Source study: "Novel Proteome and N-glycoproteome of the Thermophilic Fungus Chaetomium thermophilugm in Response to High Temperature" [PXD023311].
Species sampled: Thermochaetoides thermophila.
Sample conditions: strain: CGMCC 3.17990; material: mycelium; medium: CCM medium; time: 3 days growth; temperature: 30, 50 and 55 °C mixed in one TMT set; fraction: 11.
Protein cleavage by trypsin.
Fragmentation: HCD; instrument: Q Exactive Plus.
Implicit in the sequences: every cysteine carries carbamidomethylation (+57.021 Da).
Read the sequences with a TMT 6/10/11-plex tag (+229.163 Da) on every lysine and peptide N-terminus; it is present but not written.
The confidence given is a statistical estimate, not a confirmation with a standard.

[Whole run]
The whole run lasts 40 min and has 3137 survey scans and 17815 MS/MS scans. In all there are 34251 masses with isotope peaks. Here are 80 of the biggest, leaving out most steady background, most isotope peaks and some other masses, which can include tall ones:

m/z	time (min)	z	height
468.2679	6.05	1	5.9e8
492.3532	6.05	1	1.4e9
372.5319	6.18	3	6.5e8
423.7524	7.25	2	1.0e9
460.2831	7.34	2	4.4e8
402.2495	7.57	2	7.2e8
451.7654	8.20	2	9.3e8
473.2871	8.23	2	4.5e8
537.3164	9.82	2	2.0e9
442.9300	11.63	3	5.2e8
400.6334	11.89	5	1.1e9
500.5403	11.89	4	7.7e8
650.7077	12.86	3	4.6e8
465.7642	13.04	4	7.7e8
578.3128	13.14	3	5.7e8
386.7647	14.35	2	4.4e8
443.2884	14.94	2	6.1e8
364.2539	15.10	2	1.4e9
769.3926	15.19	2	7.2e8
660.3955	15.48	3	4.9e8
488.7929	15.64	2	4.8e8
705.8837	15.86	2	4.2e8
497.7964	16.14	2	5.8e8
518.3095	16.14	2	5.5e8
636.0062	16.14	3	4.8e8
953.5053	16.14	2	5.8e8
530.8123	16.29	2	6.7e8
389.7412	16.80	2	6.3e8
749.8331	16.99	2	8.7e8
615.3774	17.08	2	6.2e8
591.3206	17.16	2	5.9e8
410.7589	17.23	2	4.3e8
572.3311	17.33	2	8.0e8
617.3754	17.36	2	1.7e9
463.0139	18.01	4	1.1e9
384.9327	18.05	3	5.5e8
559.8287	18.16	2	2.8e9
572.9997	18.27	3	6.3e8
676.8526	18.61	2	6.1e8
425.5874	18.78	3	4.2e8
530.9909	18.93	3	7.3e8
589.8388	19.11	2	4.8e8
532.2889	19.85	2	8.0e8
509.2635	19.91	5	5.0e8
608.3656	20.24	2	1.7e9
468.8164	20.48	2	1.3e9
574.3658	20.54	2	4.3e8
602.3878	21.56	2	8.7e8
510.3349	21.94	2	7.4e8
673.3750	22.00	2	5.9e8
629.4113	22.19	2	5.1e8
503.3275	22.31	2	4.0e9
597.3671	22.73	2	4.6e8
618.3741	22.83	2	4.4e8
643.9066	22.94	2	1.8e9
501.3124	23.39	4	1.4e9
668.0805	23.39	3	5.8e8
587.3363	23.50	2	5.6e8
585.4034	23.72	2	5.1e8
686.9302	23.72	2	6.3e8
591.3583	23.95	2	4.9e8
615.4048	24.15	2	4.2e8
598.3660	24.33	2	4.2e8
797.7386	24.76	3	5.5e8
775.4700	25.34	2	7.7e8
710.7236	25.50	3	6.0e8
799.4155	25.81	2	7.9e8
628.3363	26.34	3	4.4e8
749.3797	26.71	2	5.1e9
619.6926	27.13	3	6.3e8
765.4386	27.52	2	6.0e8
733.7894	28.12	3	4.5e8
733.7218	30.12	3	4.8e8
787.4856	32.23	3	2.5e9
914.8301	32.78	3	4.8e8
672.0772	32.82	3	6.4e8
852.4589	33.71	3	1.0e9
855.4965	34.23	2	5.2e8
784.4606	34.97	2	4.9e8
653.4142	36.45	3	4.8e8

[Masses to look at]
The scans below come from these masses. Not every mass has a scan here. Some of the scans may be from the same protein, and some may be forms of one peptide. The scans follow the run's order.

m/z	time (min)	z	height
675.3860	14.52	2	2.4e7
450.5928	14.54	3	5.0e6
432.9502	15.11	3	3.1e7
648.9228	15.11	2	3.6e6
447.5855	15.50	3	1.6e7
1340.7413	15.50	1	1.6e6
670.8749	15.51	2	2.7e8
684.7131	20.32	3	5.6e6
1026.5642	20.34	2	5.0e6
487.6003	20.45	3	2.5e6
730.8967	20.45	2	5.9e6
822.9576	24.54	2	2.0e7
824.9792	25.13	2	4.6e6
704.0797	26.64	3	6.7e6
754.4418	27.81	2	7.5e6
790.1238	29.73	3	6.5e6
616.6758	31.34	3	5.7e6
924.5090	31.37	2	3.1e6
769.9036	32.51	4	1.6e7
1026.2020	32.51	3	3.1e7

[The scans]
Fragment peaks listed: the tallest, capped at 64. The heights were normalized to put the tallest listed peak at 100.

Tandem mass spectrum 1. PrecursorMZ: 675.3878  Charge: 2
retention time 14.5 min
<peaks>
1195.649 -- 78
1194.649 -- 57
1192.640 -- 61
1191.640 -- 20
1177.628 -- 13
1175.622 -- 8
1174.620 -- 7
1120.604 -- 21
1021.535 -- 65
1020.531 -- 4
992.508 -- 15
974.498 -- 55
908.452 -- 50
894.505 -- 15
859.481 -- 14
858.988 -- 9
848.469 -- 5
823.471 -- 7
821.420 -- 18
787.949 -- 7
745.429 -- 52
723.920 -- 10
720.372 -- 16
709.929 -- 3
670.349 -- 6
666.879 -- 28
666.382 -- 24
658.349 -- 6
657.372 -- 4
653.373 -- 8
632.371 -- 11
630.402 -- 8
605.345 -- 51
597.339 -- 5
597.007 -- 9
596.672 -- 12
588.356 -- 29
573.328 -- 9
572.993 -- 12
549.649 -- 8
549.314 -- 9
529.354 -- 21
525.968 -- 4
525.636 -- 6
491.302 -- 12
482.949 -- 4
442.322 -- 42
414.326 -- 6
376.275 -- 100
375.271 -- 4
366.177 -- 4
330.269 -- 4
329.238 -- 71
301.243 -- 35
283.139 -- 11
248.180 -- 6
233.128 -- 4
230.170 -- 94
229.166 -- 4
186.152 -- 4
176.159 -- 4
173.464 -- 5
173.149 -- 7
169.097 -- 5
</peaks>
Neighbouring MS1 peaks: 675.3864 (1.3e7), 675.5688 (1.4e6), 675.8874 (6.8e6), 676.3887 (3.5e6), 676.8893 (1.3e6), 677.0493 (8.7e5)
What it could be: {"VLSTDNDK": "high"}
Ion assignments:
<peaks>
1195.649 -- 78 unknown
1194.649 -- 57 unknown
1192.640 -- 61 unknown
1191.640 -- 20 unknown
1177.628 -- 13 unknown
1175.622 -- 8 unknown
1174.620 -- 7 unknown
1120.604 -- 21 unknown
1021.535 -- 65 y7
1020.531 -- 4 unknown
992.508 -- 15 unknown
974.498 -- 55 b7
908.452 -- 50 y6
894.505 -- 15 unknown
859.481 -- 14 unknown
858.988 -- 9 unknown
848.469 -- 5 unknown
823.471 -- 7 unknown
821.420 -- 18 y5
787.949 -- 7 unknown
745.429 -- 52 b5
723.920 -- 10 unknown
720.372 -- 16 y4
709.929 -- 3 unknown
670.349 -- 6 unknown
666.879 -- 28 p-NH3^2
666.382 -- 24 p-H2O^2
658.349 -- 6 unknown
657.372 -- 4 unknown
653.373 -- 8 unknown
632.371 -- 11 unknown
630.402 -- 8 b4
605.345 -- 51 y3
597.339 -- 5 unknown
597.007 -- 9 unknown
596.672 -- 12 unknown
588.356 -- 29 unknown
573.328 -- 9 unknown
572.993 -- 12 unknown
549.649 -- 8 unknown
549.314 -- 9 unknown
529.354 -- 21 b3
525.968 -- 4 unknown
525.636 -- 6 unknown
491.302 -- 12 y2
482.949 -- 4 unknown
442.322 -- 42 b2
414.326 -- 6 a2
376.275 -- 100 y1
375.271 -- 4 unknown
366.177 -- 4 unknown
330.269 -- 4 unknown
329.238 -- 71 b1
301.243 -- 35 a1
283.139 -- 11 unknown
248.180 -- 6 unknown
233.128 -- 4 unknown
230.170 -- 94 tag ion
229.166 -- 4 unknown
186.152 -- 4 unknown
176.159 -- 4 unknown
173.464 -- 5 unknown
173.149 -- 7 unknown
169.097 -- 5 unknown
</peaks>

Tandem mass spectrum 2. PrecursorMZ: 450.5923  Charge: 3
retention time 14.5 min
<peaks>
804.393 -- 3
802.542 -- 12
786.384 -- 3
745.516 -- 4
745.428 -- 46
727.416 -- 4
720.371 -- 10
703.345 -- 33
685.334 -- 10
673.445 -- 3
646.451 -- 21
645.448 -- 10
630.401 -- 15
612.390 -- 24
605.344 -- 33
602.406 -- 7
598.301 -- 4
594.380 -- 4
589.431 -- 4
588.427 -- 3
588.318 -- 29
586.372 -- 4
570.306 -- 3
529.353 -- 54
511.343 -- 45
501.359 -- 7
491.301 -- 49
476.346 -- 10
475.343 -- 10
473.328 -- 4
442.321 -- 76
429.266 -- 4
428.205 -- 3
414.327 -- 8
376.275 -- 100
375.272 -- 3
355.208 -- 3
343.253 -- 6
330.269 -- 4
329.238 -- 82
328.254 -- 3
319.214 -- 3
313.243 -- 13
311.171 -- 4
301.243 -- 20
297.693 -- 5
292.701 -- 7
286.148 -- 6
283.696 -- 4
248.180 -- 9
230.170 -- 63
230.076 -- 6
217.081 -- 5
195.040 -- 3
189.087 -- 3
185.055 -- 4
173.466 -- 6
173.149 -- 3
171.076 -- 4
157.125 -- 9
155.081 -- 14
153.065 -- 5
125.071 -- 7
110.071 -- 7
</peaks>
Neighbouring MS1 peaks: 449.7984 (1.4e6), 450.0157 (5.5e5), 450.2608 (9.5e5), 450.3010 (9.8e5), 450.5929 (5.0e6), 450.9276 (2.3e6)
Same neutral mass as scan 1, at another charge and at about the same time. Shared peaks include that scan's b2, b3, b4, b5, y1, y2, y3 and y4.
What it could be: {"VLSTDNDK": "high"}
Ion assignments:
<peaks>
804.393 -- 3 y5-NH3
802.542 -- 12 unknown
786.384 -- 3 unknown
745.516 -- 4 unknown
745.428 -- 46 b5
727.416 -- 4 b5-H2O
720.371 -- 10 y4
703.345 -- 33 y4-NH3
685.334 -- 10 unknown
673.445 -- 3 unknown
646.451 -- 21 unknown
645.448 -- 10 unknown
630.401 -- 15 b4
612.390 -- 24 b4-H2O
605.344 -- 33 y3
602.406 -- 7 a4
598.301 -- 4 unknown
594.380 -- 4 unknown
589.431 -- 4 unknown
588.427 -- 3 unknown
588.318 -- 29 y3-NH3
586.372 -- 4 unknown
570.306 -- 3 unknown
529.353 -- 54 b3
511.343 -- 45 b3-H2O
501.359 -- 7 a3
491.301 -- 49 y2
476.346 -- 10 unknown
475.343 -- 10 unknown
473.328 -- 4 unknown
442.321 -- 76 b2
429.266 -- 4 unknown
428.205 -- 3 unknown
414.327 -- 8 a2
376.275 -- 100 y1
375.272 -- 3 unknown
355.208 -- 3 unknown
343.253 -- 6 unknown
330.269 -- 4 unknown
329.238 -- 82 b1
328.254 -- 3 unknown
319.214 -- 3 unknown
313.243 -- 13 unknown
311.171 -- 4 unknown
301.243 -- 20 a1
297.693 -- 5 unknown
292.701 -- 7 unknown
286.148 -- 6 unknown
283.696 -- 4 unknown
248.180 -- 9 unknown
230.170 -- 63 tag ion
230.076 -- 6 internal DN
217.081 -- 5 internal TD
195.040 -- 3 unknown
189.087 -- 3 internal ST
185.055 -- 4 unknown
173.466 -- 6 unknown
173.149 -- 3 unknown
171.076 -- 4 internal ST-H2O
157.125 -- 9 unknown
155.081 -- 14 unknown
153.065 -- 5 unknown
125.071 -- 7 unknown
110.071 -- 7 unknown
</peaks>

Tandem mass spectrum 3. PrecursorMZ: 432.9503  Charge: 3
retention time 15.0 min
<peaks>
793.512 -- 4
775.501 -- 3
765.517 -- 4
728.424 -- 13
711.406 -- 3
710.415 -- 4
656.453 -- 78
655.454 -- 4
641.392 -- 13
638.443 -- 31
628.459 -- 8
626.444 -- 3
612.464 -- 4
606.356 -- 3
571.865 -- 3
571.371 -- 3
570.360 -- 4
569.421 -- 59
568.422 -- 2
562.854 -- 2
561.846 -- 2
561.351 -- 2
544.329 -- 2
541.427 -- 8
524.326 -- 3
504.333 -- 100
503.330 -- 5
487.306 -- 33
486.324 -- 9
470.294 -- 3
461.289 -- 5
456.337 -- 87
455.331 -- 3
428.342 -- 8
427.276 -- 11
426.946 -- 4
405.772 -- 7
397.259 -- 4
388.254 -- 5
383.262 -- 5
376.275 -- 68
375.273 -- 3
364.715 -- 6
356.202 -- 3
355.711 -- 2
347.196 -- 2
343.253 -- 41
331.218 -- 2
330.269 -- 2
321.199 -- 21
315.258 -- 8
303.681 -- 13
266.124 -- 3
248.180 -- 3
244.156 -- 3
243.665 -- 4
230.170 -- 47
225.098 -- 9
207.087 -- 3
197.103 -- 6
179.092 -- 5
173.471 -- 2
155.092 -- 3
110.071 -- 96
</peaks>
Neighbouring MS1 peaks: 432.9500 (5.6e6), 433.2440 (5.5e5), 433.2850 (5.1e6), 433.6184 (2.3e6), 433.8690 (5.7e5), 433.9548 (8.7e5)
What it could be: {"LLISHQK": "high"}
Ion assignments:
<peaks>
793.512 -- 4 b5
775.501 -- 3 b5-H2O
765.517 -- 4 a5
728.424 -- 13 y4
711.406 -- 3 unknown
710.415 -- 4 y4-H2O
656.453 -- 78 b4
655.454 -- 4 unknown
641.392 -- 13 y3
638.443 -- 31 b4-H2O
628.459 -- 8 a4
626.444 -- 3 unknown
612.464 -- 4 unknown
606.356 -- 3 unknown
571.865 -- 3 unknown
571.371 -- 3 unknown
570.360 -- 4 unknown
569.421 -- 59 b3
568.422 -- 2 unknown
562.854 -- 2 unknown
561.846 -- 2 unknown
561.351 -- 2 unknown
544.329 -- 2 unknown
541.427 -- 8 a3
524.326 -- 3 unknown
504.333 -- 100 y2
503.330 -- 5 unknown
487.306 -- 33 y2-NH3
486.324 -- 9 y2-H2O
470.294 -- 3 unknown
461.289 -- 5 b6^2
456.337 -- 87 b2
455.331 -- 3 unknown
428.342 -- 8 a2
427.276 -- 11 p-NH3^3
426.946 -- 4 p-H2O^3
405.772 -- 7 unknown
397.259 -- 4 b5^2
388.254 -- 5 b5-H2O^2
383.262 -- 5 unknown
376.275 -- 68 y1
375.273 -- 3 unknown
364.715 -- 6 y4^2
356.202 -- 3 y4-NH3^2
355.711 -- 2 y4-H2O^2
347.196 -- 2 unknown
343.253 -- 41 b1
331.218 -- 2 unknown
330.269 -- 2 unknown
321.199 -- 21 y3^2
315.258 -- 8 a1
303.681 -- 13 unknown
266.124 -- 3 internal HQ
248.180 -- 3 unknown
244.156 -- 3 y2-NH3^2
243.665 -- 4 unknown
230.170 -- 47 tag ion
225.098 -- 9 internal SH
207.087 -- 3 internal SH-H2O
197.103 -- 6 internal SH-CO
179.092 -- 5 unknown
173.471 -- 2 unknown
155.092 -- 3 unknown
110.071 -- 96 H immonium
</peaks>

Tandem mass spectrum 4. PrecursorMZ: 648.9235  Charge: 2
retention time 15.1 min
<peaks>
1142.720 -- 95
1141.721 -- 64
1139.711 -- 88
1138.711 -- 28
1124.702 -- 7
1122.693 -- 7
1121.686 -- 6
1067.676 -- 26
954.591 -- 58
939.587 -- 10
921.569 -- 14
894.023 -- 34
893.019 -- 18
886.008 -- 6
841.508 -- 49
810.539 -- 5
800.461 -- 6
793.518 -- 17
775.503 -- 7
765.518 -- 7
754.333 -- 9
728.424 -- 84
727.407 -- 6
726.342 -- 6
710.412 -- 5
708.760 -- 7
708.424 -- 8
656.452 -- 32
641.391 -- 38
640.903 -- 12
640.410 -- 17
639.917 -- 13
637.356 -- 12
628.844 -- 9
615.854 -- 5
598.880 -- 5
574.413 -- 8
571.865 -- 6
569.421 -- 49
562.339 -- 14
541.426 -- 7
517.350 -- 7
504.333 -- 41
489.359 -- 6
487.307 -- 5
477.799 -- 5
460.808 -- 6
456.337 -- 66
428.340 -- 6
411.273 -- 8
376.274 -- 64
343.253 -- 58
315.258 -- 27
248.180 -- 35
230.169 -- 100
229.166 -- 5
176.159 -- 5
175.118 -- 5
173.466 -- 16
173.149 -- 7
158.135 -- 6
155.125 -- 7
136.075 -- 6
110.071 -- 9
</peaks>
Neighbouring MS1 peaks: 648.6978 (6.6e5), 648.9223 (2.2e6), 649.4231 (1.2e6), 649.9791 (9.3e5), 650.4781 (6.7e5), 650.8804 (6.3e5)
The same neutral mass as scan 3, in a different charge state and at about the same time. Shared peaks include that scan's b2, b3, b4, b5, y1, y2, y3 and y4.
What it could be: {"LLISHQK": "high"}
Ion assignments:
<peaks>
1142.720 -- 95 unknown
1141.721 -- 64 unknown
1139.711 -- 88 unknown
1138.711 -- 28 unknown
1124.702 -- 7 unknown
1122.693 -- 7 unknown
1121.686 -- 6 unknown
1067.676 -- 26 unknown
954.591 -- 58 y6
939.587 -- 10 unknown
921.569 -- 14 b6
894.023 -- 34 unknown
893.019 -- 18 unknown
886.008 -- 6 unknown
841.508 -- 49 y5
810.539 -- 5 unknown
800.461 -- 6 unknown
793.518 -- 17 b5
775.503 -- 7 b5-H2O
765.518 -- 7 a5
754.333 -- 9 unknown
728.424 -- 84 y4
727.407 -- 6 unknown
726.342 -- 6 unknown
710.412 -- 5 y4-H2O
708.760 -- 7 unknown
708.424 -- 8 unknown
656.452 -- 32 b4
641.391 -- 38 y3
640.903 -- 12 unknown
640.410 -- 17 p-NH3^2
639.917 -- 13 p-H2O^2
637.356 -- 12 unknown
628.844 -- 9 unknown
615.854 -- 5 unknown
598.880 -- 5 unknown
574.413 -- 8 unknown
571.865 -- 6 unknown
569.421 -- 49 b3
562.339 -- 14 unknown
541.426 -- 7 a3
517.350 -- 7 unknown
504.333 -- 41 y2
489.359 -- 6 unknown
487.307 -- 5 y2-NH3
477.799 -- 5 y6^2
460.808 -- 6 unknown
456.337 -- 66 b2
428.340 -- 6 a2
411.273 -- 8 unknown
376.274 -- 64 y1
343.253 -- 58 b1
315.258 -- 27 a1
248.180 -- 35 unknown
230.169 -- 100 tag ion
229.166 -- 5 unknown
176.159 -- 5 unknown
175.118 -- 5 unknown
173.466 -- 16 unknown
173.149 -- 7 unknown
158.135 -- 6 unknown
155.125 -- 7 unknown
136.075 -- 6 unknown
110.071 -- 9 H immonium
</peaks>

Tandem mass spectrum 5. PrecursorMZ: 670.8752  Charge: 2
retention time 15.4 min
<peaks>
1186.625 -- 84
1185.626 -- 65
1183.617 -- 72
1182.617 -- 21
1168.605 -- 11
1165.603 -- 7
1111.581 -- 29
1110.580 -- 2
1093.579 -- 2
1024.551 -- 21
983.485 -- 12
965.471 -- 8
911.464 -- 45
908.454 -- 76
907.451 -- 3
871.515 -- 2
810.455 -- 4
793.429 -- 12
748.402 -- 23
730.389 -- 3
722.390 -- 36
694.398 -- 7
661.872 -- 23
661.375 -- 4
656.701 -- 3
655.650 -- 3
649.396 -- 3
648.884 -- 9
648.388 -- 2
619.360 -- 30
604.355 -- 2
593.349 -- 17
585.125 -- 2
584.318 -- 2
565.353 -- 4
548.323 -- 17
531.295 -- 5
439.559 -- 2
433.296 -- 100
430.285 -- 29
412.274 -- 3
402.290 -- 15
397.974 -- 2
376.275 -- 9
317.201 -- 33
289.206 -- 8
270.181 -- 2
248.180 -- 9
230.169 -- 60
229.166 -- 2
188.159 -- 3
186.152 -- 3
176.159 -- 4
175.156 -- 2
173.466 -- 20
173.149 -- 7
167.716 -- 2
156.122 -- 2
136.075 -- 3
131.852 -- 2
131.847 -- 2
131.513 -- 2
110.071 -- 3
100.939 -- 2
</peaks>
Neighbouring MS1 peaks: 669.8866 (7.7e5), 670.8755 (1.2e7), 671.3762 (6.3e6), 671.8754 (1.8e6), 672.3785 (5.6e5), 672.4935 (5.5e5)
What it could be: {"SIYEADGK": "high"}
Ion assignments:
<peaks>
1186.625 -- 84 unknown
1185.626 -- 65 unknown
1183.617 -- 72 unknown
1182.617 -- 21 unknown
1168.605 -- 11 unknown
1165.603 -- 7 unknown
1111.581 -- 29 unknown
1110.580 -- 2 unknown
1093.579 -- 2 unknown
1024.551 -- 21 y7
983.485 -- 12 unknown
965.471 -- 8 b7
911.464 -- 45 y6
908.454 -- 76 b6
907.451 -- 3 unknown
871.515 -- 2 unknown
810.455 -- 4 unknown
793.429 -- 12 b5
748.402 -- 23 y5
730.389 -- 3 y5-H2O
722.390 -- 36 b4
694.398 -- 7 a4
661.872 -- 23 p-H2O^2
661.375 -- 4 unknown
656.701 -- 3 unknown
655.650 -- 3 unknown
649.396 -- 3 unknown
648.884 -- 9 unknown
648.388 -- 2 unknown
619.360 -- 30 y4
604.355 -- 2 unknown
593.349 -- 17 b3
585.125 -- 2 unknown
584.318 -- 2 unknown
565.353 -- 4 a3
548.323 -- 17 y3
531.295 -- 5 y3-NH3
439.559 -- 2 unknown
433.296 -- 100 y2
430.285 -- 29 b2
412.274 -- 3 b2-H2O
402.290 -- 15 a2
397.974 -- 2 unknown
376.275 -- 9 y1
317.201 -- 33 b1
289.206 -- 8 a1
270.181 -- 2 unknown
248.180 -- 9 unknown
230.169 -- 60 tag ion
229.166 -- 2 unknown
188.159 -- 3 unknown
186.152 -- 3 unknown
176.159 -- 4 unknown
175.156 -- 2 unknown
173.466 -- 20 unknown
173.149 -- 7 unknown
167.716 -- 2 unknown
156.122 -- 2 unknown
136.075 -- 3 Y immonium
131.852 -- 2 unknown
131.847 -- 2 unknown
131.513 -- 2 unknown
110.071 -- 3 unknown
100.939 -- 2 unknown
</peaks>

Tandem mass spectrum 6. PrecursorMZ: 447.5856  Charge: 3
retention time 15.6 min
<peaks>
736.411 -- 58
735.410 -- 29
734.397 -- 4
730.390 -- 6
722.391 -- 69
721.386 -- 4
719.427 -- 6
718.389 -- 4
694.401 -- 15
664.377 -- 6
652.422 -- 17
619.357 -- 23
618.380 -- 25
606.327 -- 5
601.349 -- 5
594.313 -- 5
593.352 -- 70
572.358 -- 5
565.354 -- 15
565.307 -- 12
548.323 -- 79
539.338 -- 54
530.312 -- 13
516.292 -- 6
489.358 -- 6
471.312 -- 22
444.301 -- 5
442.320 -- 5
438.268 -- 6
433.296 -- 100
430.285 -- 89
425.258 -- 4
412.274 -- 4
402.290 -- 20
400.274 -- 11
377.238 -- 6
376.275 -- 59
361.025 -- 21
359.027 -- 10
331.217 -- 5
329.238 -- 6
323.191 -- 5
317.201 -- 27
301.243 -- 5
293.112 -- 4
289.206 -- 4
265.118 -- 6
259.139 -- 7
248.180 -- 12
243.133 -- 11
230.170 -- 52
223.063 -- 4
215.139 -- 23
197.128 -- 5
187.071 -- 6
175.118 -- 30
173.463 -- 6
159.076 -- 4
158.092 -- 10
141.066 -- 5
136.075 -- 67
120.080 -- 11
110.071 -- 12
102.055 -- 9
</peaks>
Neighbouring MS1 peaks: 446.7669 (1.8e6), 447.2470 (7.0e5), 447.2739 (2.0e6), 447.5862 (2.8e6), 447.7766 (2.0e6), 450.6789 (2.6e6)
Same neutral mass as scan 5, in a different charge state and at about the same time. The peaks in common include scan 5's b1, b2, b3, b4, y1, y2, y3 and y4.
What it could be: {"SIYEADGK": "high"}
Ion assignments:
<peaks>
736.411 -- 58 unknown
735.410 -- 29 unknown
734.397 -- 4 unknown
730.390 -- 6 y5-H2O
722.391 -- 69 b4
721.386 -- 4 unknown
719.427 -- 6 unknown
718.389 -- 4 unknown
694.401 -- 15 unknown
664.377 -- 6 unknown
652.422 -- 17 unknown
619.357 -- 23 y4
618.380 -- 25 unknown
606.327 -- 5 unknown
601.349 -- 5 y4-H2O
594.313 -- 5 unknown
593.352 -- 70 b3
572.358 -- 5 unknown
565.354 -- 15 a3
565.307 -- 12 unknown
548.323 -- 79 y3
539.338 -- 54 unknown
530.312 -- 13 y3-H2O
516.292 -- 6 unknown
489.358 -- 6 unknown
471.312 -- 22 unknown
444.301 -- 5 unknown
442.320 -- 5 unknown
438.268 -- 6 unknown
433.296 -- 100 y2
430.285 -- 89 b2
425.258 -- 4 unknown
412.274 -- 4 b2-H2O
402.290 -- 20 a2
400.274 -- 11 unknown
377.238 -- 6 unknown
376.275 -- 59 y1
361.025 -- 21 unknown
359.027 -- 10 unknown
331.217 -- 5 unknown
329.238 -- 6 unknown
323.191 -- 5 unknown
317.201 -- 27 b1
301.243 -- 5 unknown
293.112 -- 4 internal YE
289.206 -- 4 a1
265.118 -- 6 internal YE-CO
259.139 -- 7 unknown
248.180 -- 12 unknown
243.133 -- 11 unknown
230.170 -- 52 tag ion
223.063 -- 4 unknown
215.139 -- 23 unknown
197.128 -- 5 unknown
187.071 -- 6 internal AD
175.118 -- 30 unknown
173.463 -- 6 unknown
159.076 -- 4 internal AD-CO
158.092 -- 10 unknown
141.066 -- 5 unknown
136.075 -- 67 Y immonium
120.080 -- 11 unknown
110.071 -- 12 unknown
102.055 -- 9 E immonium
</peaks>

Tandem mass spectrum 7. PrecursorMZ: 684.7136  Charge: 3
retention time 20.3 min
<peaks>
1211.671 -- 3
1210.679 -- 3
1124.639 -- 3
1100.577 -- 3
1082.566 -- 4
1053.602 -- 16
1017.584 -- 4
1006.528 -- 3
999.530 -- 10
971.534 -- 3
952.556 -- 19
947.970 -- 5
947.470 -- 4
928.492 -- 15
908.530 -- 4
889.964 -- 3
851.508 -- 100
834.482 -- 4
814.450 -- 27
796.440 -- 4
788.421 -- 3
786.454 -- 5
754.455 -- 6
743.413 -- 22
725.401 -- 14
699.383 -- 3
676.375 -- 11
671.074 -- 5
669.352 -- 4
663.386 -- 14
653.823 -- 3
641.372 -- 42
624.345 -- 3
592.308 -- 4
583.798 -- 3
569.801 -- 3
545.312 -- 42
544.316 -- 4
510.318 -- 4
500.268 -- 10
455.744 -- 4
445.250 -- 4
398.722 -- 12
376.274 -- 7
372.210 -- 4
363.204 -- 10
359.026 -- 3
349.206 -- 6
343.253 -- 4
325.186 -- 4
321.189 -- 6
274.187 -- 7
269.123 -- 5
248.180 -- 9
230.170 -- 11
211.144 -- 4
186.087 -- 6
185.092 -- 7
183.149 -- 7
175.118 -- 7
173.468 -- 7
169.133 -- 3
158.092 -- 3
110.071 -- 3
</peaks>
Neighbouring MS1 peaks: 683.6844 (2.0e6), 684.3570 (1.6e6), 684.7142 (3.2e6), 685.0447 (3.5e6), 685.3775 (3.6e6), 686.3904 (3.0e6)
What it could be: {"LSDPTANATTPLPVQAAR": "high"}
Ion assignments:
<peaks>
1211.671 -- 3 unknown
1210.679 -- 3 unknown
1124.639 -- 3 y11
1100.577 -- 3 b9
1082.566 -- 4 b9-H2O
1053.602 -- 16 y10
1017.584 -- 4 unknown
1006.528 -- 3 unknown
999.530 -- 10 b8
971.534 -- 3 a8
952.556 -- 19 y9
947.970 -- 5 unknown
947.470 -- 4 unknown
928.492 -- 15 b7
908.530 -- 4 unknown
889.964 -- 3 unknown
851.508 -- 100 y8
834.482 -- 4 y8-NH3
814.450 -- 27 b6
796.440 -- 4 b6-H2O
788.421 -- 3 unknown
786.454 -- 5 a6
754.455 -- 6 y7
743.413 -- 22 b5
725.401 -- 14 b5-H2O
699.383 -- 3 unknown
676.375 -- 11 unknown
671.074 -- 5 unknown
669.352 -- 4 unknown
663.386 -- 14 unknown
653.823 -- 3 unknown
641.372 -- 42 y6
624.345 -- 3 unknown
592.308 -- 4 unknown
583.798 -- 3 unknown
569.801 -- 3 unknown
545.312 -- 42 b3
544.316 -- 4 y5
510.318 -- 4 unknown
500.268 -- 10 unknown
455.744 -- 4 unknown
445.250 -- 4 y4
398.722 -- 12 unknown
376.274 -- 7 unknown
372.210 -- 4 unknown
363.204 -- 10 unknown
359.026 -- 3 unknown
349.206 -- 6 unknown
343.253 -- 4 b1
325.186 -- 4 internal PVQ
321.189 -- 6 y6^2
274.187 -- 7 unknown
269.123 -- 5 unknown
248.180 -- 9 unknown
230.170 -- 11 tag ion
211.144 -- 4 internal PL
186.087 -- 6 internal AN
185.092 -- 7 unknown
183.149 -- 7 internal PL-CO
175.118 -- 7 y1
173.468 -- 7 unknown
169.133 -- 3 unknown
158.092 -- 3 y1-NH3
110.071 -- 3 unknown
</peaks>

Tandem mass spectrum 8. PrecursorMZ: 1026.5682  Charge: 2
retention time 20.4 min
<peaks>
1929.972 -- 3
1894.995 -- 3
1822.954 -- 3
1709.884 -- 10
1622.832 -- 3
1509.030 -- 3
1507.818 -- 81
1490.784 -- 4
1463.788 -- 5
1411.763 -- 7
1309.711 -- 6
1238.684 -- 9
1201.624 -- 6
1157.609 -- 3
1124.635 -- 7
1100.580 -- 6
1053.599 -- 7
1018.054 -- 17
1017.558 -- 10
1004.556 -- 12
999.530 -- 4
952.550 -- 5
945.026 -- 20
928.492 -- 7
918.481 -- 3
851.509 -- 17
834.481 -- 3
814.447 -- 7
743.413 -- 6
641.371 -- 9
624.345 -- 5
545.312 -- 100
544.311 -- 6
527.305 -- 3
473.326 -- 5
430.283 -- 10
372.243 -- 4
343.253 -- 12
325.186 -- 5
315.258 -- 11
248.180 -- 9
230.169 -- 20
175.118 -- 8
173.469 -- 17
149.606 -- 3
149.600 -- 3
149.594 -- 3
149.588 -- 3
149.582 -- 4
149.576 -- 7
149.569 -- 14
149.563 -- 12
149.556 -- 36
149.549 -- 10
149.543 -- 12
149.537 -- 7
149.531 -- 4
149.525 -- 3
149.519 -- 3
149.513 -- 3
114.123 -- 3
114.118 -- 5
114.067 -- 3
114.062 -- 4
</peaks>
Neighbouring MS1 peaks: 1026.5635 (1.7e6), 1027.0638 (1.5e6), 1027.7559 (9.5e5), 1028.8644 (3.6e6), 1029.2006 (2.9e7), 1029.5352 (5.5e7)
The same neutral mass as scan 7, in a different charge state and at about the same time. The peaks in common include that scan's b9, y1, y5, y6, y8, y9, y10 and y11.
What it could be: {"LSDPTANATTPLPVQAAR": "high"}
Ion assignments:
<peaks>
1929.972 -- 3 unknown
1894.995 -- 3 unknown
1822.954 -- 3 unknown
1709.884 -- 10 y17
1622.832 -- 3 y16
1509.030 -- 3 unknown
1507.818 -- 81 y15
1490.784 -- 4 b13-H2O
1463.788 -- 5 unknown
1411.763 -- 7 b12
1309.711 -- 6 y13
1238.684 -- 9 y12
1201.624 -- 6 b10
1157.609 -- 3 unknown
1124.635 -- 7 y11
1100.580 -- 6 b9
1053.599 -- 7 y10
1018.054 -- 17 p-NH3^2
1017.558 -- 10 p-H2O^2
1004.556 -- 12 unknown
999.530 -- 4 b8
952.550 -- 5 y9
945.026 -- 20 unknown
928.492 -- 7 b7
918.481 -- 3 unknown
851.509 -- 17 y8
834.481 -- 3 y8-NH3
814.447 -- 7 b6
743.413 -- 6 b5
641.371 -- 9 y6
624.345 -- 5 b4-H2O
545.312 -- 100 b3
544.311 -- 6 y5
527.305 -- 3 y10^2
473.326 -- 5 unknown
430.283 -- 10 b2
372.243 -- 4 unknown
343.253 -- 12 b1
325.186 -- 5 internal PVQ
315.258 -- 11 a1
248.180 -- 9 unknown
230.169 -- 20 tag ion
175.118 -- 8 y1
173.469 -- 17 unknown
149.606 -- 3 unknown
149.600 -- 3 unknown
149.594 -- 3 unknown
149.588 -- 3 unknown
149.582 -- 4 unknown
149.576 -- 7 unknown
149.569 -- 14 unknown
149.563 -- 12 unknown
149.556 -- 36 unknown
149.549 -- 10 unknown
149.543 -- 12 unknown
149.537 -- 7 unknown
149.531 -- 4 unknown
149.525 -- 3 unknown
149.519 -- 3 unknown
149.513 -- 3 unknown
114.123 -- 3 unknown
114.118 -- 5 unknown
114.067 -- 3 unknown
114.062 -- 4 unknown
</peaks>

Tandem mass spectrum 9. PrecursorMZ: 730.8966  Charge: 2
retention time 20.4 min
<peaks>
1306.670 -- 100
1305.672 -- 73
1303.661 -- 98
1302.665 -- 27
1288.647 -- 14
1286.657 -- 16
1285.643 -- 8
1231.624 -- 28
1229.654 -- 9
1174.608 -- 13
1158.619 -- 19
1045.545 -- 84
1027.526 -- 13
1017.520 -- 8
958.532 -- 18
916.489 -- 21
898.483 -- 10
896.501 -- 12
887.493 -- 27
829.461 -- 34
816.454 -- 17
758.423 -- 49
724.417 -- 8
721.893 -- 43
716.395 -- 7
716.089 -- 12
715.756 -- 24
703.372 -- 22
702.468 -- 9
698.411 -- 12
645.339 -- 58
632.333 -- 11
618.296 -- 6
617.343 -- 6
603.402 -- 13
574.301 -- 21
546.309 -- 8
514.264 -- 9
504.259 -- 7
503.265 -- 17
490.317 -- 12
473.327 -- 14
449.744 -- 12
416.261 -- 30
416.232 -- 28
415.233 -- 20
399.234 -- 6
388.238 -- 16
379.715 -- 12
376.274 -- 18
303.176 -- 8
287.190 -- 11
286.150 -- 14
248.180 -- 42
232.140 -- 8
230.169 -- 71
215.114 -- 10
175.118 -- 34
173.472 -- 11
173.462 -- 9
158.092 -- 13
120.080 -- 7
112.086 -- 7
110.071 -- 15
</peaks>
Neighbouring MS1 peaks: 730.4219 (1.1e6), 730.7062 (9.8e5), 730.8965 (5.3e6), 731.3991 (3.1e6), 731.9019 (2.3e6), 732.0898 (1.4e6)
What it could be: {"GESAAIASELAGR": "high"}
Ion assignments:
<peaks>
1306.670 -- 100 unknown
1305.672 -- 73 unknown
1303.661 -- 98 unknown
1302.665 -- 27 unknown
1288.647 -- 14 unknown
1286.657 -- 16 unknown
1285.643 -- 8 unknown
1231.624 -- 28 unknown
1229.654 -- 9 b11
1174.608 -- 13 y12
1158.619 -- 19 b10
1045.545 -- 84 unknown
1027.526 -- 13 b9-H2O
1017.520 -- 8 unknown
958.532 -- 18 y10
916.489 -- 21 b8
898.483 -- 10 b8-H2O
896.501 -- 12 unknown
887.493 -- 27 y9
829.461 -- 34 b7
816.454 -- 17 y8
758.423 -- 49 b6
724.417 -- 8 unknown
721.893 -- 43 p-H2O^2
716.395 -- 7 unknown
716.089 -- 12 unknown
715.756 -- 24 unknown
703.372 -- 22 y7
702.468 -- 9 unknown
698.411 -- 12 unknown
645.339 -- 58 b5
632.333 -- 11 y6
618.296 -- 6 unknown
617.343 -- 6 a5
603.402 -- 13 unknown
574.301 -- 21 b4
546.309 -- 8 a4
514.264 -- 9 unknown
504.259 -- 7 unknown
503.265 -- 17 b3
490.317 -- 12 unknown
473.327 -- 14 unknown
449.744 -- 12 unknown
416.261 -- 30 y4
416.232 -- 28 b2
415.233 -- 20 unknown
399.234 -- 6 y4-NH3
388.238 -- 16 a2
379.715 -- 12 unknown
376.274 -- 18 unknown
303.176 -- 8 y3
287.190 -- 11 b1
286.150 -- 14 y3-NH3
248.180 -- 42 unknown
232.140 -- 8 y2
230.169 -- 71 tag ion
215.114 -- 10 y2-NH3
175.118 -- 34 y1
173.472 -- 11 unknown
173.462 -- 9 unknown
158.092 -- 13 y1-NH3
120.080 -- 7 unknown
112.086 -- 7 R-NH3 immonium
110.071 -- 15 unknown
</peaks>

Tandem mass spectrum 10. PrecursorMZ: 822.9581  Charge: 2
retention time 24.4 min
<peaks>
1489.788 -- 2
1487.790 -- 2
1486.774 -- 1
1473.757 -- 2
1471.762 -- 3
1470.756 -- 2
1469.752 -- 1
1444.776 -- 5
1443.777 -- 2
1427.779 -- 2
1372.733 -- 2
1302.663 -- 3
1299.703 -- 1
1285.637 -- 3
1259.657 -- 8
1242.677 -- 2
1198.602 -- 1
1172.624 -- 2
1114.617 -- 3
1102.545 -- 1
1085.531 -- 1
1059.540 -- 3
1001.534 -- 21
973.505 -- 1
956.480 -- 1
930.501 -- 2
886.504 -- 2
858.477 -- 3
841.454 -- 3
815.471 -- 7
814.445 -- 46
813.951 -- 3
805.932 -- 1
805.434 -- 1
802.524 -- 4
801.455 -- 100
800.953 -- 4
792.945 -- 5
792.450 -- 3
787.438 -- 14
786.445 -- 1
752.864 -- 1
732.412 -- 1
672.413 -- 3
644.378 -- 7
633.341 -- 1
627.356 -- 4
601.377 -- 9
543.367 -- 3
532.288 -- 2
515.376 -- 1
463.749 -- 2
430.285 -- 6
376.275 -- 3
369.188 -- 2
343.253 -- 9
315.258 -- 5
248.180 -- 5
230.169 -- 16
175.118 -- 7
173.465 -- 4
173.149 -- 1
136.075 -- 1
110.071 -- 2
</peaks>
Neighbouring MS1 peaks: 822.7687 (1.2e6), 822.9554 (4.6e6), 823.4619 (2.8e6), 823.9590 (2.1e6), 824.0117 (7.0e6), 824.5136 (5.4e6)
What it could be: {"IEQWVDALERR isolated at M+1": "medium"}
Ion assignments:
<peaks>
1489.788 -- 2 unknown
1487.790 -- 2 unknown
1486.774 -- 1 unknown
1473.757 -- 2 unknown
1471.762 -- 3 unknown
1470.756 -- 2 unknown
1469.752 -- 1 unknown
1444.776 -- 5 unknown
1443.777 -- 2 unknown
1427.779 -- 2 unknown
1372.733 -- 2 unknown
1302.663 -- 3 unknown
1299.703 -- 1 unknown
1285.637 -- 3 unknown
1259.657 -- 8 unknown
1242.677 -- 2 unknown
1198.602 -- 1 unknown
1172.624 -- 2 y9
1114.617 -- 3 unknown
1102.545 -- 1 unknown
1085.531 -- 1 unknown
1059.540 -- 3 unknown
1001.534 -- 21 unknown
973.505 -- 1 unknown
956.480 -- 1 unknown
930.501 -- 2 unknown
886.504 -- 2 unknown
858.477 -- 3 y7
841.454 -- 3 y7-NH3
815.471 -- 7 unknown
814.445 -- 46 unknown
813.951 -- 3 p-NH3^2
805.932 -- 1 unknown
805.434 -- 1 unknown
802.524 -- 4 unknown
801.455 -- 100 unknown
800.953 -- 4 unknown
792.945 -- 5 unknown
792.450 -- 3 unknown
787.438 -- 14 unknown
786.445 -- 1 b4
752.864 -- 1 unknown
732.412 -- 1 unknown
672.413 -- 3 unknown
644.378 -- 7 y5
633.341 -- 1 unknown
627.356 -- 4 y5-NH3
601.377 -- 9 unknown
543.367 -- 3 unknown
532.288 -- 2 unknown
515.376 -- 1 unknown
463.749 -- 2 unknown
430.285 -- 6 unknown
376.275 -- 3 unknown
369.188 -- 2 unknown
343.253 -- 9 b1
315.258 -- 5 a1
248.180 -- 5 unknown
230.169 -- 16 tag ion
175.118 -- 7 y1
173.465 -- 4 unknown
173.149 -- 1 unknown
136.075 -- 1 unknown
110.071 -- 2 unknown
</peaks>

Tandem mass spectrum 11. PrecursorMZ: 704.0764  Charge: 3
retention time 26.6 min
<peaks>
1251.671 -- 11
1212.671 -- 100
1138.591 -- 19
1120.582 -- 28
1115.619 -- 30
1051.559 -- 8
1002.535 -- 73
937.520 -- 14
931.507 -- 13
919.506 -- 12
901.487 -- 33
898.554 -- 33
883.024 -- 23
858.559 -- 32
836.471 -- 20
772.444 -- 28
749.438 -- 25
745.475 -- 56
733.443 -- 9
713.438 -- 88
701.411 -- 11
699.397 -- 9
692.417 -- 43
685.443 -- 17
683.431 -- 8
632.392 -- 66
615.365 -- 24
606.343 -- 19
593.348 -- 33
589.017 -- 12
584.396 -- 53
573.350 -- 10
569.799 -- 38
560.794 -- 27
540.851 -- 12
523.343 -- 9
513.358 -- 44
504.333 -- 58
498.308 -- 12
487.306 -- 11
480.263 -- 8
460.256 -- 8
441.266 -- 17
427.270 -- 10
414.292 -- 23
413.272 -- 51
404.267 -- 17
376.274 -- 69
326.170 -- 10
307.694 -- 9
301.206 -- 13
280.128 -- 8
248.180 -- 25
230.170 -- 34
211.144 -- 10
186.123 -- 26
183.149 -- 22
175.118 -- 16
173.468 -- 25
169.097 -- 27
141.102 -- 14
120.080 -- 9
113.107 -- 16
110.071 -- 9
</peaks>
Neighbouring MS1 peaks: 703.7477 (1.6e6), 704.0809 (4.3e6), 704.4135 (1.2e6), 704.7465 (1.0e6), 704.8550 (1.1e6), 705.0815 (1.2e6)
What it could be: {"SYIVGSTNSLLLQQK isolated at M+1": "fairly high"}
Ion assignments:
<peaks>
1251.671 -- 11 b10
1212.671 -- 100 unknown
1138.591 -- 19 b9
1120.582 -- 28 b9-H2O
1115.619 -- 30 unknown
1051.559 -- 8 b8
1002.535 -- 73 unknown
937.520 -- 14 b7
931.507 -- 13 unknown
919.506 -- 12 b7-H2O
901.487 -- 33 unknown
898.554 -- 33 unknown
883.024 -- 23 unknown
858.559 -- 32 y5
836.471 -- 20 b6
772.444 -- 28 unknown
749.438 -- 25 b5
745.475 -- 56 y4
733.443 -- 9 unknown
713.438 -- 88 unknown
701.411 -- 11 unknown
699.397 -- 9 unknown
692.417 -- 43 b4
685.443 -- 17 unknown
683.431 -- 8 unknown
632.392 -- 66 y3
615.365 -- 24 y3-NH3
606.343 -- 19 unknown
593.348 -- 33 b3
589.017 -- 12 unknown
584.396 -- 53 unknown
573.350 -- 10 unknown
569.799 -- 38 unknown
560.794 -- 27 unknown
540.851 -- 12 unknown
523.343 -- 9 unknown
513.358 -- 44 unknown
504.333 -- 58 y2
498.308 -- 12 unknown
487.306 -- 11 y2-NH3
480.263 -- 8 b2
460.256 -- 8 unknown
441.266 -- 17 unknown
427.270 -- 10 unknown
414.292 -- 23 unknown
413.272 -- 51 unknown
404.267 -- 17 unknown
376.274 -- 69 y1
326.170 -- 10 unknown
307.694 -- 9 unknown
301.206 -- 13 unknown
280.128 -- 8 unknown
248.180 -- 25 unknown
230.170 -- 34 tag ion
211.144 -- 10 unknown
186.123 -- 26 unknown
183.149 -- 22 unknown
175.118 -- 16 unknown
173.468 -- 25 unknown
169.097 -- 27 unknown
141.102 -- 14 unknown
120.080 -- 9 unknown
113.107 -- 16 unknown
110.071 -- 9 unknown
</peaks>

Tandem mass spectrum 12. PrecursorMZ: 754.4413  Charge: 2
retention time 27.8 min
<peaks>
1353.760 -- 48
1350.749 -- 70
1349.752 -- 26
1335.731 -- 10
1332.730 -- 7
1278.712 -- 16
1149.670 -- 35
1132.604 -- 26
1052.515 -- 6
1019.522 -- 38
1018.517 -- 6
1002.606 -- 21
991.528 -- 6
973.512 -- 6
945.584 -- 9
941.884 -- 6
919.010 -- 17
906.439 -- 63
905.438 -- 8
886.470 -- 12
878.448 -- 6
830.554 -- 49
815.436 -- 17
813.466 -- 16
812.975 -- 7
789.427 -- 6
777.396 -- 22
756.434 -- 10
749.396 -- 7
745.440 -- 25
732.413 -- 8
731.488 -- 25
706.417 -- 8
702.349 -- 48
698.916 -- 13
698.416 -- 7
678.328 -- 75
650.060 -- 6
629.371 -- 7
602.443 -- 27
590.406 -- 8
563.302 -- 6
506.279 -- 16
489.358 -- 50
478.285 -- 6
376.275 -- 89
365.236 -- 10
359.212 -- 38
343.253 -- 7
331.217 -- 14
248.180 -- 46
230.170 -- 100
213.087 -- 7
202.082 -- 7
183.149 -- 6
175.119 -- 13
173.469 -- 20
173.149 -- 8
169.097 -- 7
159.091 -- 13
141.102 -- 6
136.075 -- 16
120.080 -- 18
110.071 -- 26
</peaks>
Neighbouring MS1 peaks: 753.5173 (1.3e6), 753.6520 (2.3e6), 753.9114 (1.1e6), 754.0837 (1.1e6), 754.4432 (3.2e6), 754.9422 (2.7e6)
What it could be: {"EFGDVEILK": "high"}
Ion assignments:
<peaks>
1353.760 -- 48 unknown
1350.749 -- 70 unknown
1349.752 -- 26 unknown
1335.731 -- 10 unknown
1332.730 -- 7 unknown
1278.712 -- 16 unknown
1149.670 -- 35 y8
1132.604 -- 26 b8
1052.515 -- 6 unknown
1019.522 -- 38 b7
1018.517 -- 6 unknown
1002.606 -- 21 y7
991.528 -- 6 a7
973.512 -- 6 unknown
945.584 -- 9 y6
941.884 -- 6 unknown
919.010 -- 17 unknown
906.439 -- 63 b6
905.438 -- 8 unknown
886.470 -- 12 unknown
878.448 -- 6 a6
830.554 -- 49 y5
815.436 -- 17 unknown
813.466 -- 16 unknown
812.975 -- 7 unknown
789.427 -- 6 unknown
777.396 -- 22 b5
756.434 -- 10 unknown
749.396 -- 7 a5
745.440 -- 25 p-H2O^2
732.413 -- 8 unknown
731.488 -- 25 y4
706.417 -- 8 unknown
702.349 -- 48 unknown
698.916 -- 13 unknown
698.416 -- 7 unknown
678.328 -- 75 b4
650.060 -- 6 unknown
629.371 -- 7 unknown
602.443 -- 27 y3
590.406 -- 8 unknown
563.302 -- 6 b3
506.279 -- 16 b2
489.358 -- 50 y2
478.285 -- 6 a2
376.275 -- 89 y1
365.236 -- 10 unknown
359.212 -- 38 b1
343.253 -- 7 unknown
331.217 -- 14 a1
248.180 -- 46 unknown
230.170 -- 100 tag ion
213.087 -- 7 unknown
202.082 -- 7 unknown
183.149 -- 6 unknown
175.119 -- 13 unknown
173.469 -- 20 unknown
173.149 -- 8 unknown
169.097 -- 7 unknown
159.091 -- 13 unknown
141.102 -- 6 unknown
136.075 -- 16 unknown
120.080 -- 18 F immonium
110.071 -- 26 unknown
</peaks>

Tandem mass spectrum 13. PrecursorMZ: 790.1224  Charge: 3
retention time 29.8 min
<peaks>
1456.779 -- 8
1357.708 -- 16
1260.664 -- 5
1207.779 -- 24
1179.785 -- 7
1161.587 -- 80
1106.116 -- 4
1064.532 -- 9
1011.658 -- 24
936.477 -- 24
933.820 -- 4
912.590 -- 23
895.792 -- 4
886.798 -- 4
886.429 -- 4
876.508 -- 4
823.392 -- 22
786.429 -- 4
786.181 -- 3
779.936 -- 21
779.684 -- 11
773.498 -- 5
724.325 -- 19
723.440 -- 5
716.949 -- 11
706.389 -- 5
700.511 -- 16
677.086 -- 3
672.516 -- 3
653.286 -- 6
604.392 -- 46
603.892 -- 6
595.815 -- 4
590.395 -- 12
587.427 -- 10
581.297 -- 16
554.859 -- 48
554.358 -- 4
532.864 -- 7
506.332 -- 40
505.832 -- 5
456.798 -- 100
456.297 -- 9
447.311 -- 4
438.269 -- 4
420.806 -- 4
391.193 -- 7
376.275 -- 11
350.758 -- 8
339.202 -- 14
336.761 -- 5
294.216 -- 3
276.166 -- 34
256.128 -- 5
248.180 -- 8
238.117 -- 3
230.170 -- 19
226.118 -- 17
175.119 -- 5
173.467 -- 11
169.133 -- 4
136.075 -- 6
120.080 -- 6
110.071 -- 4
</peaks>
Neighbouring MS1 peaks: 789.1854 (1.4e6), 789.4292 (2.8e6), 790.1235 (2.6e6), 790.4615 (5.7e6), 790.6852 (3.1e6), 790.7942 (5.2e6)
What it could be: {"KIPDVPVPQLVAFDDTR": "high"}
Ion assignments:
<peaks>
1456.779 -- 8 y13
1357.708 -- 16 y12
1260.664 -- 5 y11
1207.779 -- 24 b7
1179.785 -- 7 a7
1161.587 -- 80 y10
1106.116 -- 4 unknown
1064.532 -- 9 y9
1011.658 -- 24 b5
936.477 -- 24 y8
933.820 -- 4 unknown
912.590 -- 23 b4
895.792 -- 4 unknown
886.798 -- 4 unknown
886.429 -- 4 unknown
876.508 -- 4 unknown
823.392 -- 22 y7
786.429 -- 4 unknown
786.181 -- 3 unknown
779.936 -- 21 unknown
779.684 -- 11 unknown
773.498 -- 5 b10^2
724.325 -- 19 y6
723.440 -- 5 unknown
716.949 -- 11 b9^2
706.389 -- 5 unknown
700.511 -- 16 b2
677.086 -- 3 unknown
672.516 -- 3 a2
653.286 -- 6 y5
604.392 -- 46 b7^2
603.892 -- 6 unknown
595.815 -- 4 unknown
590.395 -- 12 unknown
587.427 -- 10 b1
581.297 -- 16 y10^2
554.859 -- 48 b6^2
554.358 -- 4 unknown
532.864 -- 7 unknown
506.332 -- 40 b5^2
505.832 -- 5 unknown
456.798 -- 100 b4^2
456.297 -- 9 unknown
447.311 -- 4 unknown
438.269 -- 4 internal VPQL
420.806 -- 4 unknown
391.193 -- 7 y3
376.275 -- 11 unknown
350.758 -- 8 b2^2
339.202 -- 14 internal PQL
336.761 -- 5 unknown
294.216 -- 3 b1^2
276.166 -- 34 y2
256.128 -- 5 unknown
248.180 -- 8 unknown
238.117 -- 3 unknown
230.170 -- 19 tag ion
226.118 -- 17 internal PQ
175.119 -- 5 y1
173.467 -- 11 unknown
169.133 -- 4 unknown
136.075 -- 6 unknown
120.080 -- 6 F immonium
110.071 -- 4 unknown
</peaks>

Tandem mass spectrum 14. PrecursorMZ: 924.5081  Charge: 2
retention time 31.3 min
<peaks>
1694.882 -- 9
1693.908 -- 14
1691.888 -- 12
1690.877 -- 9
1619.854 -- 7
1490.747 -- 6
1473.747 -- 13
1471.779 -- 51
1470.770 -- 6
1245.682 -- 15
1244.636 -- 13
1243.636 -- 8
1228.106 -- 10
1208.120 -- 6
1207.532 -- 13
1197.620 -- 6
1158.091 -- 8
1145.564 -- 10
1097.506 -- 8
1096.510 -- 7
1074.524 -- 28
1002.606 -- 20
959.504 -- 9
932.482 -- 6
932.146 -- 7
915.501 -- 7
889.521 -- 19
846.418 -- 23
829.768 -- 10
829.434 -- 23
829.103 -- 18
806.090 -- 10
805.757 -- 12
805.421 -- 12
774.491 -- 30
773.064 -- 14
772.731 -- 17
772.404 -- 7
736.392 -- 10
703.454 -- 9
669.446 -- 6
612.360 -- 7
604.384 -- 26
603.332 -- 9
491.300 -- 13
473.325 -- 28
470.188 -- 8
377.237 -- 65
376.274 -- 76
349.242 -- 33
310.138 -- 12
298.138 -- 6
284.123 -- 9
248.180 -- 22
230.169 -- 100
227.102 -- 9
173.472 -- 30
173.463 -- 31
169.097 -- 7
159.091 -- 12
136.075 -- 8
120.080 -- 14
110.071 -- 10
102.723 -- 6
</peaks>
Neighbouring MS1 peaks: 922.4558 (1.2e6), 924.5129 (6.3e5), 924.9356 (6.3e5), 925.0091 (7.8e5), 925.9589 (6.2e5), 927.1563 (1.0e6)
What it could be: {"FPEGADIN[Deamidated]AVLDK": "high"}
Ion assignments:
<peaks>
1694.882 -- 9 unknown
1693.908 -- 14 unknown
1691.888 -- 12 unknown
1690.877 -- 9 unknown
1619.854 -- 7 unknown
1490.747 -- 6 unknown
1473.747 -- 13 unknown
1471.779 -- 51 y12
1470.770 -- 6 unknown
1245.682 -- 15 y10
1244.636 -- 13 b10
1243.636 -- 8 unknown
1228.106 -- 10 unknown
1208.120 -- 6 unknown
1207.532 -- 13 unknown
1197.620 -- 6 unknown
1158.091 -- 8 unknown
1145.564 -- 10 b9
1097.506 -- 8 unknown
1096.510 -- 7 unknown
1074.524 -- 28 b8
1002.606 -- 20 y7
959.504 -- 9 b7
932.482 -- 6 unknown
932.146 -- 7 unknown
915.501 -- 7 p-H2O^2
889.521 -- 19 y6
846.418 -- 23 b6
829.768 -- 10 unknown
829.434 -- 23 unknown
829.103 -- 18 unknown
806.090 -- 10 unknown
805.757 -- 12 unknown
805.421 -- 12 unknown
774.491 -- 30 y5
773.064 -- 14 unknown
772.731 -- 17 unknown
772.404 -- 7 unknown
736.392 -- 10 y12^2
703.454 -- 9 y4
669.446 -- 6 unknown
612.360 -- 7 unknown
604.384 -- 26 y3
603.332 -- 9 b3
491.300 -- 13 y2
473.325 -- 28 unknown
470.188 -- 8 internal PEGAD
377.237 -- 65 b1
376.274 -- 76 y1
349.242 -- 33 a1
310.138 -- 12 unknown
298.138 -- 6 unknown
284.123 -- 9 internal PEG
248.180 -- 22 unknown
230.169 -- 100 tag ion
227.102 -- 9 internal PE
173.472 -- 30 unknown
173.463 -- 31 unknown
169.097 -- 7 unknown
159.091 -- 12 unknown
136.075 -- 8 unknown
120.080 -- 14 F immonium
110.071 -- 10 unknown
102.723 -- 6 unknown
</peaks>

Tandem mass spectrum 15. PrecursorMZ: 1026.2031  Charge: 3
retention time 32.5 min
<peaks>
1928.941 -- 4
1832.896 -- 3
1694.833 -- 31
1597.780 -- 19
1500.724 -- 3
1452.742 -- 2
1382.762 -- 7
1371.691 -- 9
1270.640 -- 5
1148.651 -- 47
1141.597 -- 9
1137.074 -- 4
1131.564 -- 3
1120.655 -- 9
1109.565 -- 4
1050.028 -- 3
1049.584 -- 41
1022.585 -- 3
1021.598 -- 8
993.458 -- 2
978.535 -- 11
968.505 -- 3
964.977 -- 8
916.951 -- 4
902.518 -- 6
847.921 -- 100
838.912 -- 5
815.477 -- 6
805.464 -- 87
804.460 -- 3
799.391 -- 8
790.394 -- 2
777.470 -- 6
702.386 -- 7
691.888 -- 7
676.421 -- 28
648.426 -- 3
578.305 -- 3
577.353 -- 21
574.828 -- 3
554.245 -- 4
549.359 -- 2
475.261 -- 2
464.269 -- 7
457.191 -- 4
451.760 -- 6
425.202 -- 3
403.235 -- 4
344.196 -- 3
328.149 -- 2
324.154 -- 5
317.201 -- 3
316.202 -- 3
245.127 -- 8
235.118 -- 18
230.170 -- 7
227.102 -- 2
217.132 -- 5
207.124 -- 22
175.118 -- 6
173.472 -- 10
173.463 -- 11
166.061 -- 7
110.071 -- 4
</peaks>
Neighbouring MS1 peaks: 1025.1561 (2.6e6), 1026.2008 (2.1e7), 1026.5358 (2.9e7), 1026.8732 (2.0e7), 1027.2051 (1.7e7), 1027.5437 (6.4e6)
What it could be: {"SFLVEPFVPHPPETEYYININSVR": "high"}
Ion assignments:
<peaks>
1928.941 -- 4 y16
1832.896 -- 3 unknown
1694.833 -- 31 y14
1597.780 -- 19 y13
1500.724 -- 3 y12
1452.742 -- 2 unknown
1382.762 -- 7 b10
1371.691 -- 9 y11
1270.640 -- 5 y10
1148.651 -- 47 b8
1141.597 -- 9 y9
1137.074 -- 4 unknown
1131.564 -- 3 b17^2
1120.655 -- 9 a8
1109.565 -- 4 unknown
1050.028 -- 3 b16^2
1049.584 -- 41 b7
1022.585 -- 3 unknown
1021.598 -- 8 unknown
993.458 -- 2 unknown
978.535 -- 11 y8
968.505 -- 3 b15^2
964.977 -- 8 y16^2
916.951 -- 4 unknown
902.518 -- 6 b6
847.921 -- 100 y14^2
838.912 -- 5 y14-H2O^2
815.477 -- 6 y7
805.464 -- 87 b5
804.460 -- 3 unknown
799.391 -- 8 y13^2
790.394 -- 2 y13-H2O^2
777.470 -- 6 a5
702.386 -- 7 y6
691.888 -- 7 b10^2
676.421 -- 28 b4
648.426 -- 3 a4
578.305 -- 3 internal PFVPH
577.353 -- 21 b3
574.828 -- 3 unknown
554.245 -- 4 internal PPETE
549.359 -- 2 a3
475.261 -- 2 y4
464.269 -- 7 b2
457.191 -- 4 internal PETE
451.760 -- 6 unknown
425.202 -- 3 internal PPET
403.235 -- 4 unknown
344.196 -- 3 internal PFV
328.149 -- 2 internal PET
324.154 -- 5 internal PPE
317.201 -- 3 b1
316.202 -- 3 unknown
245.127 -- 8 internal PF
235.118 -- 18 internal PH
230.170 -- 7 tag ion
227.102 -- 2 internal EP
217.132 -- 5 internal PF-CO
207.124 -- 22 internal PH-CO
175.118 -- 6 y1
173.472 -- 10 unknown
173.463 -- 11 unknown
166.061 -- 7 unknown
110.071 -- 4 H immonium
</peaks>

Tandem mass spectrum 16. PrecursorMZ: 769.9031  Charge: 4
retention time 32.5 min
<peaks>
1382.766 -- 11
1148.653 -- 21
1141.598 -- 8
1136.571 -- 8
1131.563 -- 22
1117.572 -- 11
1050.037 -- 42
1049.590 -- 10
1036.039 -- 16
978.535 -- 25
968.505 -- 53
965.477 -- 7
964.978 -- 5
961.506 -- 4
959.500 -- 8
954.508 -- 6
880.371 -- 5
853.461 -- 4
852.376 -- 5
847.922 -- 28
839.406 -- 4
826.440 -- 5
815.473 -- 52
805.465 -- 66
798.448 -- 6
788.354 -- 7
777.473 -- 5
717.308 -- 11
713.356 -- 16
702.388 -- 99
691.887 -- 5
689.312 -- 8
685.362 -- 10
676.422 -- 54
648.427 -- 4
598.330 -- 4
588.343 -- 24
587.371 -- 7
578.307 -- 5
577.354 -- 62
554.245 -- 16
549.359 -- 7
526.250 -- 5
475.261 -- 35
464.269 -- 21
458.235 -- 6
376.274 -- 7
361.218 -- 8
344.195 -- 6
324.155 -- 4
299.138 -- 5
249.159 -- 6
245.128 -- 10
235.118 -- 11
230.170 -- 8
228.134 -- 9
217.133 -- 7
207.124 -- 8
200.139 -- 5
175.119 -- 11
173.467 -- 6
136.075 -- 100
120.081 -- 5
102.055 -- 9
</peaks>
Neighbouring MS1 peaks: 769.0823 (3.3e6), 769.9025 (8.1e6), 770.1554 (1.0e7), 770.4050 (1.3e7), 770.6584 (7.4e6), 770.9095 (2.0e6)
The same neutral mass as scan 15, in a different charge state and at about the same time. The peaks in common include scan 15's y1, y4, y6, y7, y8, y9, y14^2 and y16^2.
What it could be: {"SFLVEPFVPHPPETEYYININSVR": "high"}
Ion assignments:
<peaks>
1382.766 -- 11 b10
1148.653 -- 21 b8
1141.598 -- 8 y9
1136.571 -- 8 y19^2
1131.563 -- 22 b17^2
1117.572 -- 11 unknown
1050.037 -- 42 b16^2
1049.590 -- 10 b7
1036.039 -- 16 unknown
978.535 -- 25 y8
968.505 -- 53 b15^2
965.477 -- 7 y16^2 isotope
964.978 -- 5 y16^2
961.506 -- 4 y8-NH3
959.500 -- 8 b15-H2O^2
954.508 -- 6 unknown
880.371 -- 5 unknown
853.461 -- 4 b13^2
852.376 -- 5 unknown
847.922 -- 28 y14^2
839.406 -- 4 y14-NH3^2
826.440 -- 5 unknown
815.473 -- 52 y7
805.465 -- 66 b5
798.448 -- 6 y7-NH3
788.354 -- 7 unknown
777.473 -- 5 a5
717.308 -- 11 internal PPETEY
713.356 -- 16 unknown
702.388 -- 99 y6
691.887 -- 5 b10^2
689.312 -- 8 unknown
685.362 -- 10 y6-NH3
676.422 -- 54 b4
648.427 -- 4 a4
598.330 -- 4 unknown
588.343 -- 24 y5
587.371 -- 7 unknown
578.307 -- 5 internal PFVPH
577.354 -- 62 b3
554.245 -- 16 internal PPETE
549.359 -- 7 a3
526.250 -- 5 unknown
475.261 -- 35 y4
464.269 -- 21 b2
458.235 -- 6 y4-NH3
376.274 -- 7 unknown
361.218 -- 8 y3
344.195 -- 6 y3-NH3
324.155 -- 4 internal PPE
299.138 -- 5 unknown
249.159 -- 6 unknown
245.128 -- 10 internal PF
235.118 -- 11 internal PH
230.170 -- 8 tag ion
228.134 -- 9 internal IN
217.133 -- 7 internal PF-CO
207.124 -- 8 internal PH-CO
200.139 -- 5 internal IN-CO
175.119 -- 11 y1
173.467 -- 6 unknown
136.075 -- 100 Y immonium
120.081 -- 5 F immonium
102.055 -- 9 E immonium
</peaks>

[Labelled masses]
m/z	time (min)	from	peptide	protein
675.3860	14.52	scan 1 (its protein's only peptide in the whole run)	VLSTDNDK	INT6 (rests on one peptide)
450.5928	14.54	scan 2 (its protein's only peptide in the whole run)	VLSTDNDK	INT6 (rests on one peptide)
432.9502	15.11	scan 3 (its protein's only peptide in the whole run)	LLISHQK	Zinc finger domain-containing protein (G0S2R6) (rests on one peptide)
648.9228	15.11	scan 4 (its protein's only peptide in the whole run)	LLISHQK	Zinc finger domain-containing protein (G0S2R6) (rests on one peptide)
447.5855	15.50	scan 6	SIYEADGK	ATP citrate synthase (G0S248)
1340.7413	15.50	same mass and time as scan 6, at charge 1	SIYEADGK	ATP citrate synthase (G0S248)
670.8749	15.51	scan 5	SIYEADGK	ATP citrate synthase (G0S248)
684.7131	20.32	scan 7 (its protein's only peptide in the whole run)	LSDPTANATTPLPVQAAR	CID domain-containing protein (G0SGW4) (rests on one peptide)
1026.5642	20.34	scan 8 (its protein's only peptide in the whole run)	LSDPTANATTPLPVQAAR	CID domain-containing protein (G0SGW4) (rests on one peptide)
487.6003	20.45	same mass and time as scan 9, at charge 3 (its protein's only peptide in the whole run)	GESAAIASELAGR	prephenate dehydratase (G0S4P4) (rests on one peptide)
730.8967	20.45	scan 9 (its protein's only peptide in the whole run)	GESAAIASELAGR	prephenate dehydratase (G0S4P4) (rests on one peptide)
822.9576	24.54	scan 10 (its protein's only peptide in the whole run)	IEQWVDALERR isolated at M+1 (uncertain)	Aminoglycoside phosphotransferase domain-containing protein (G0S4C5), if the peptide is right (rests on one peptide)
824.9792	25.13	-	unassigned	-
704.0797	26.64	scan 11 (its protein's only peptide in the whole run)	SYIVGSTNSLLLQQK isolated at M+1	UDENN domain-containing protein (G0S3W3) (rests on one peptide)
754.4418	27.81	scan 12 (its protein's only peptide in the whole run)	EFGDVEILK	UDENN domain-containing protein (G0S3W3) (rests on one peptide)
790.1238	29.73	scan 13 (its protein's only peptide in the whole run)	KIPDVPVPQLVAFDDTR	Aminoglycoside phosphotransferase domain-containing protein (G0S4C5) (rests on one peptide)
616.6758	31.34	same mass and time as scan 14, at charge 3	FPEGADIN[Deamidated]AVLDK	ATP citrate synthase (G0S248)
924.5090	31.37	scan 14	FPEGADIN[Deamidated]AVLDK	ATP citrate synthase (G0S248)
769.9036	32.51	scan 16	SFLVEPFVPHPPETEYYININSVR	ATP citrate synthase (G0S248)
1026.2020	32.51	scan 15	SFLVEPFVPHPPETEYYININSVR	ATP citrate synthase (G0S248)

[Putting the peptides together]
- Scans 5, 6, 14, 15 and 16: 3 peptides of ATP citrate synthase (CTHT_0015970, G0S248, Chaetomium thermophilum). These scans cover residues 5-12, 47-59 and 123-146 of its 489 residues.
- Scans 11 and 12: 2 peptides of UDENN domain-containing protein (CTHT_0039100, G0S3W3, Chaetomium thermophilum). These scans cover residues 148-156 and 310-324 of its 818 residues.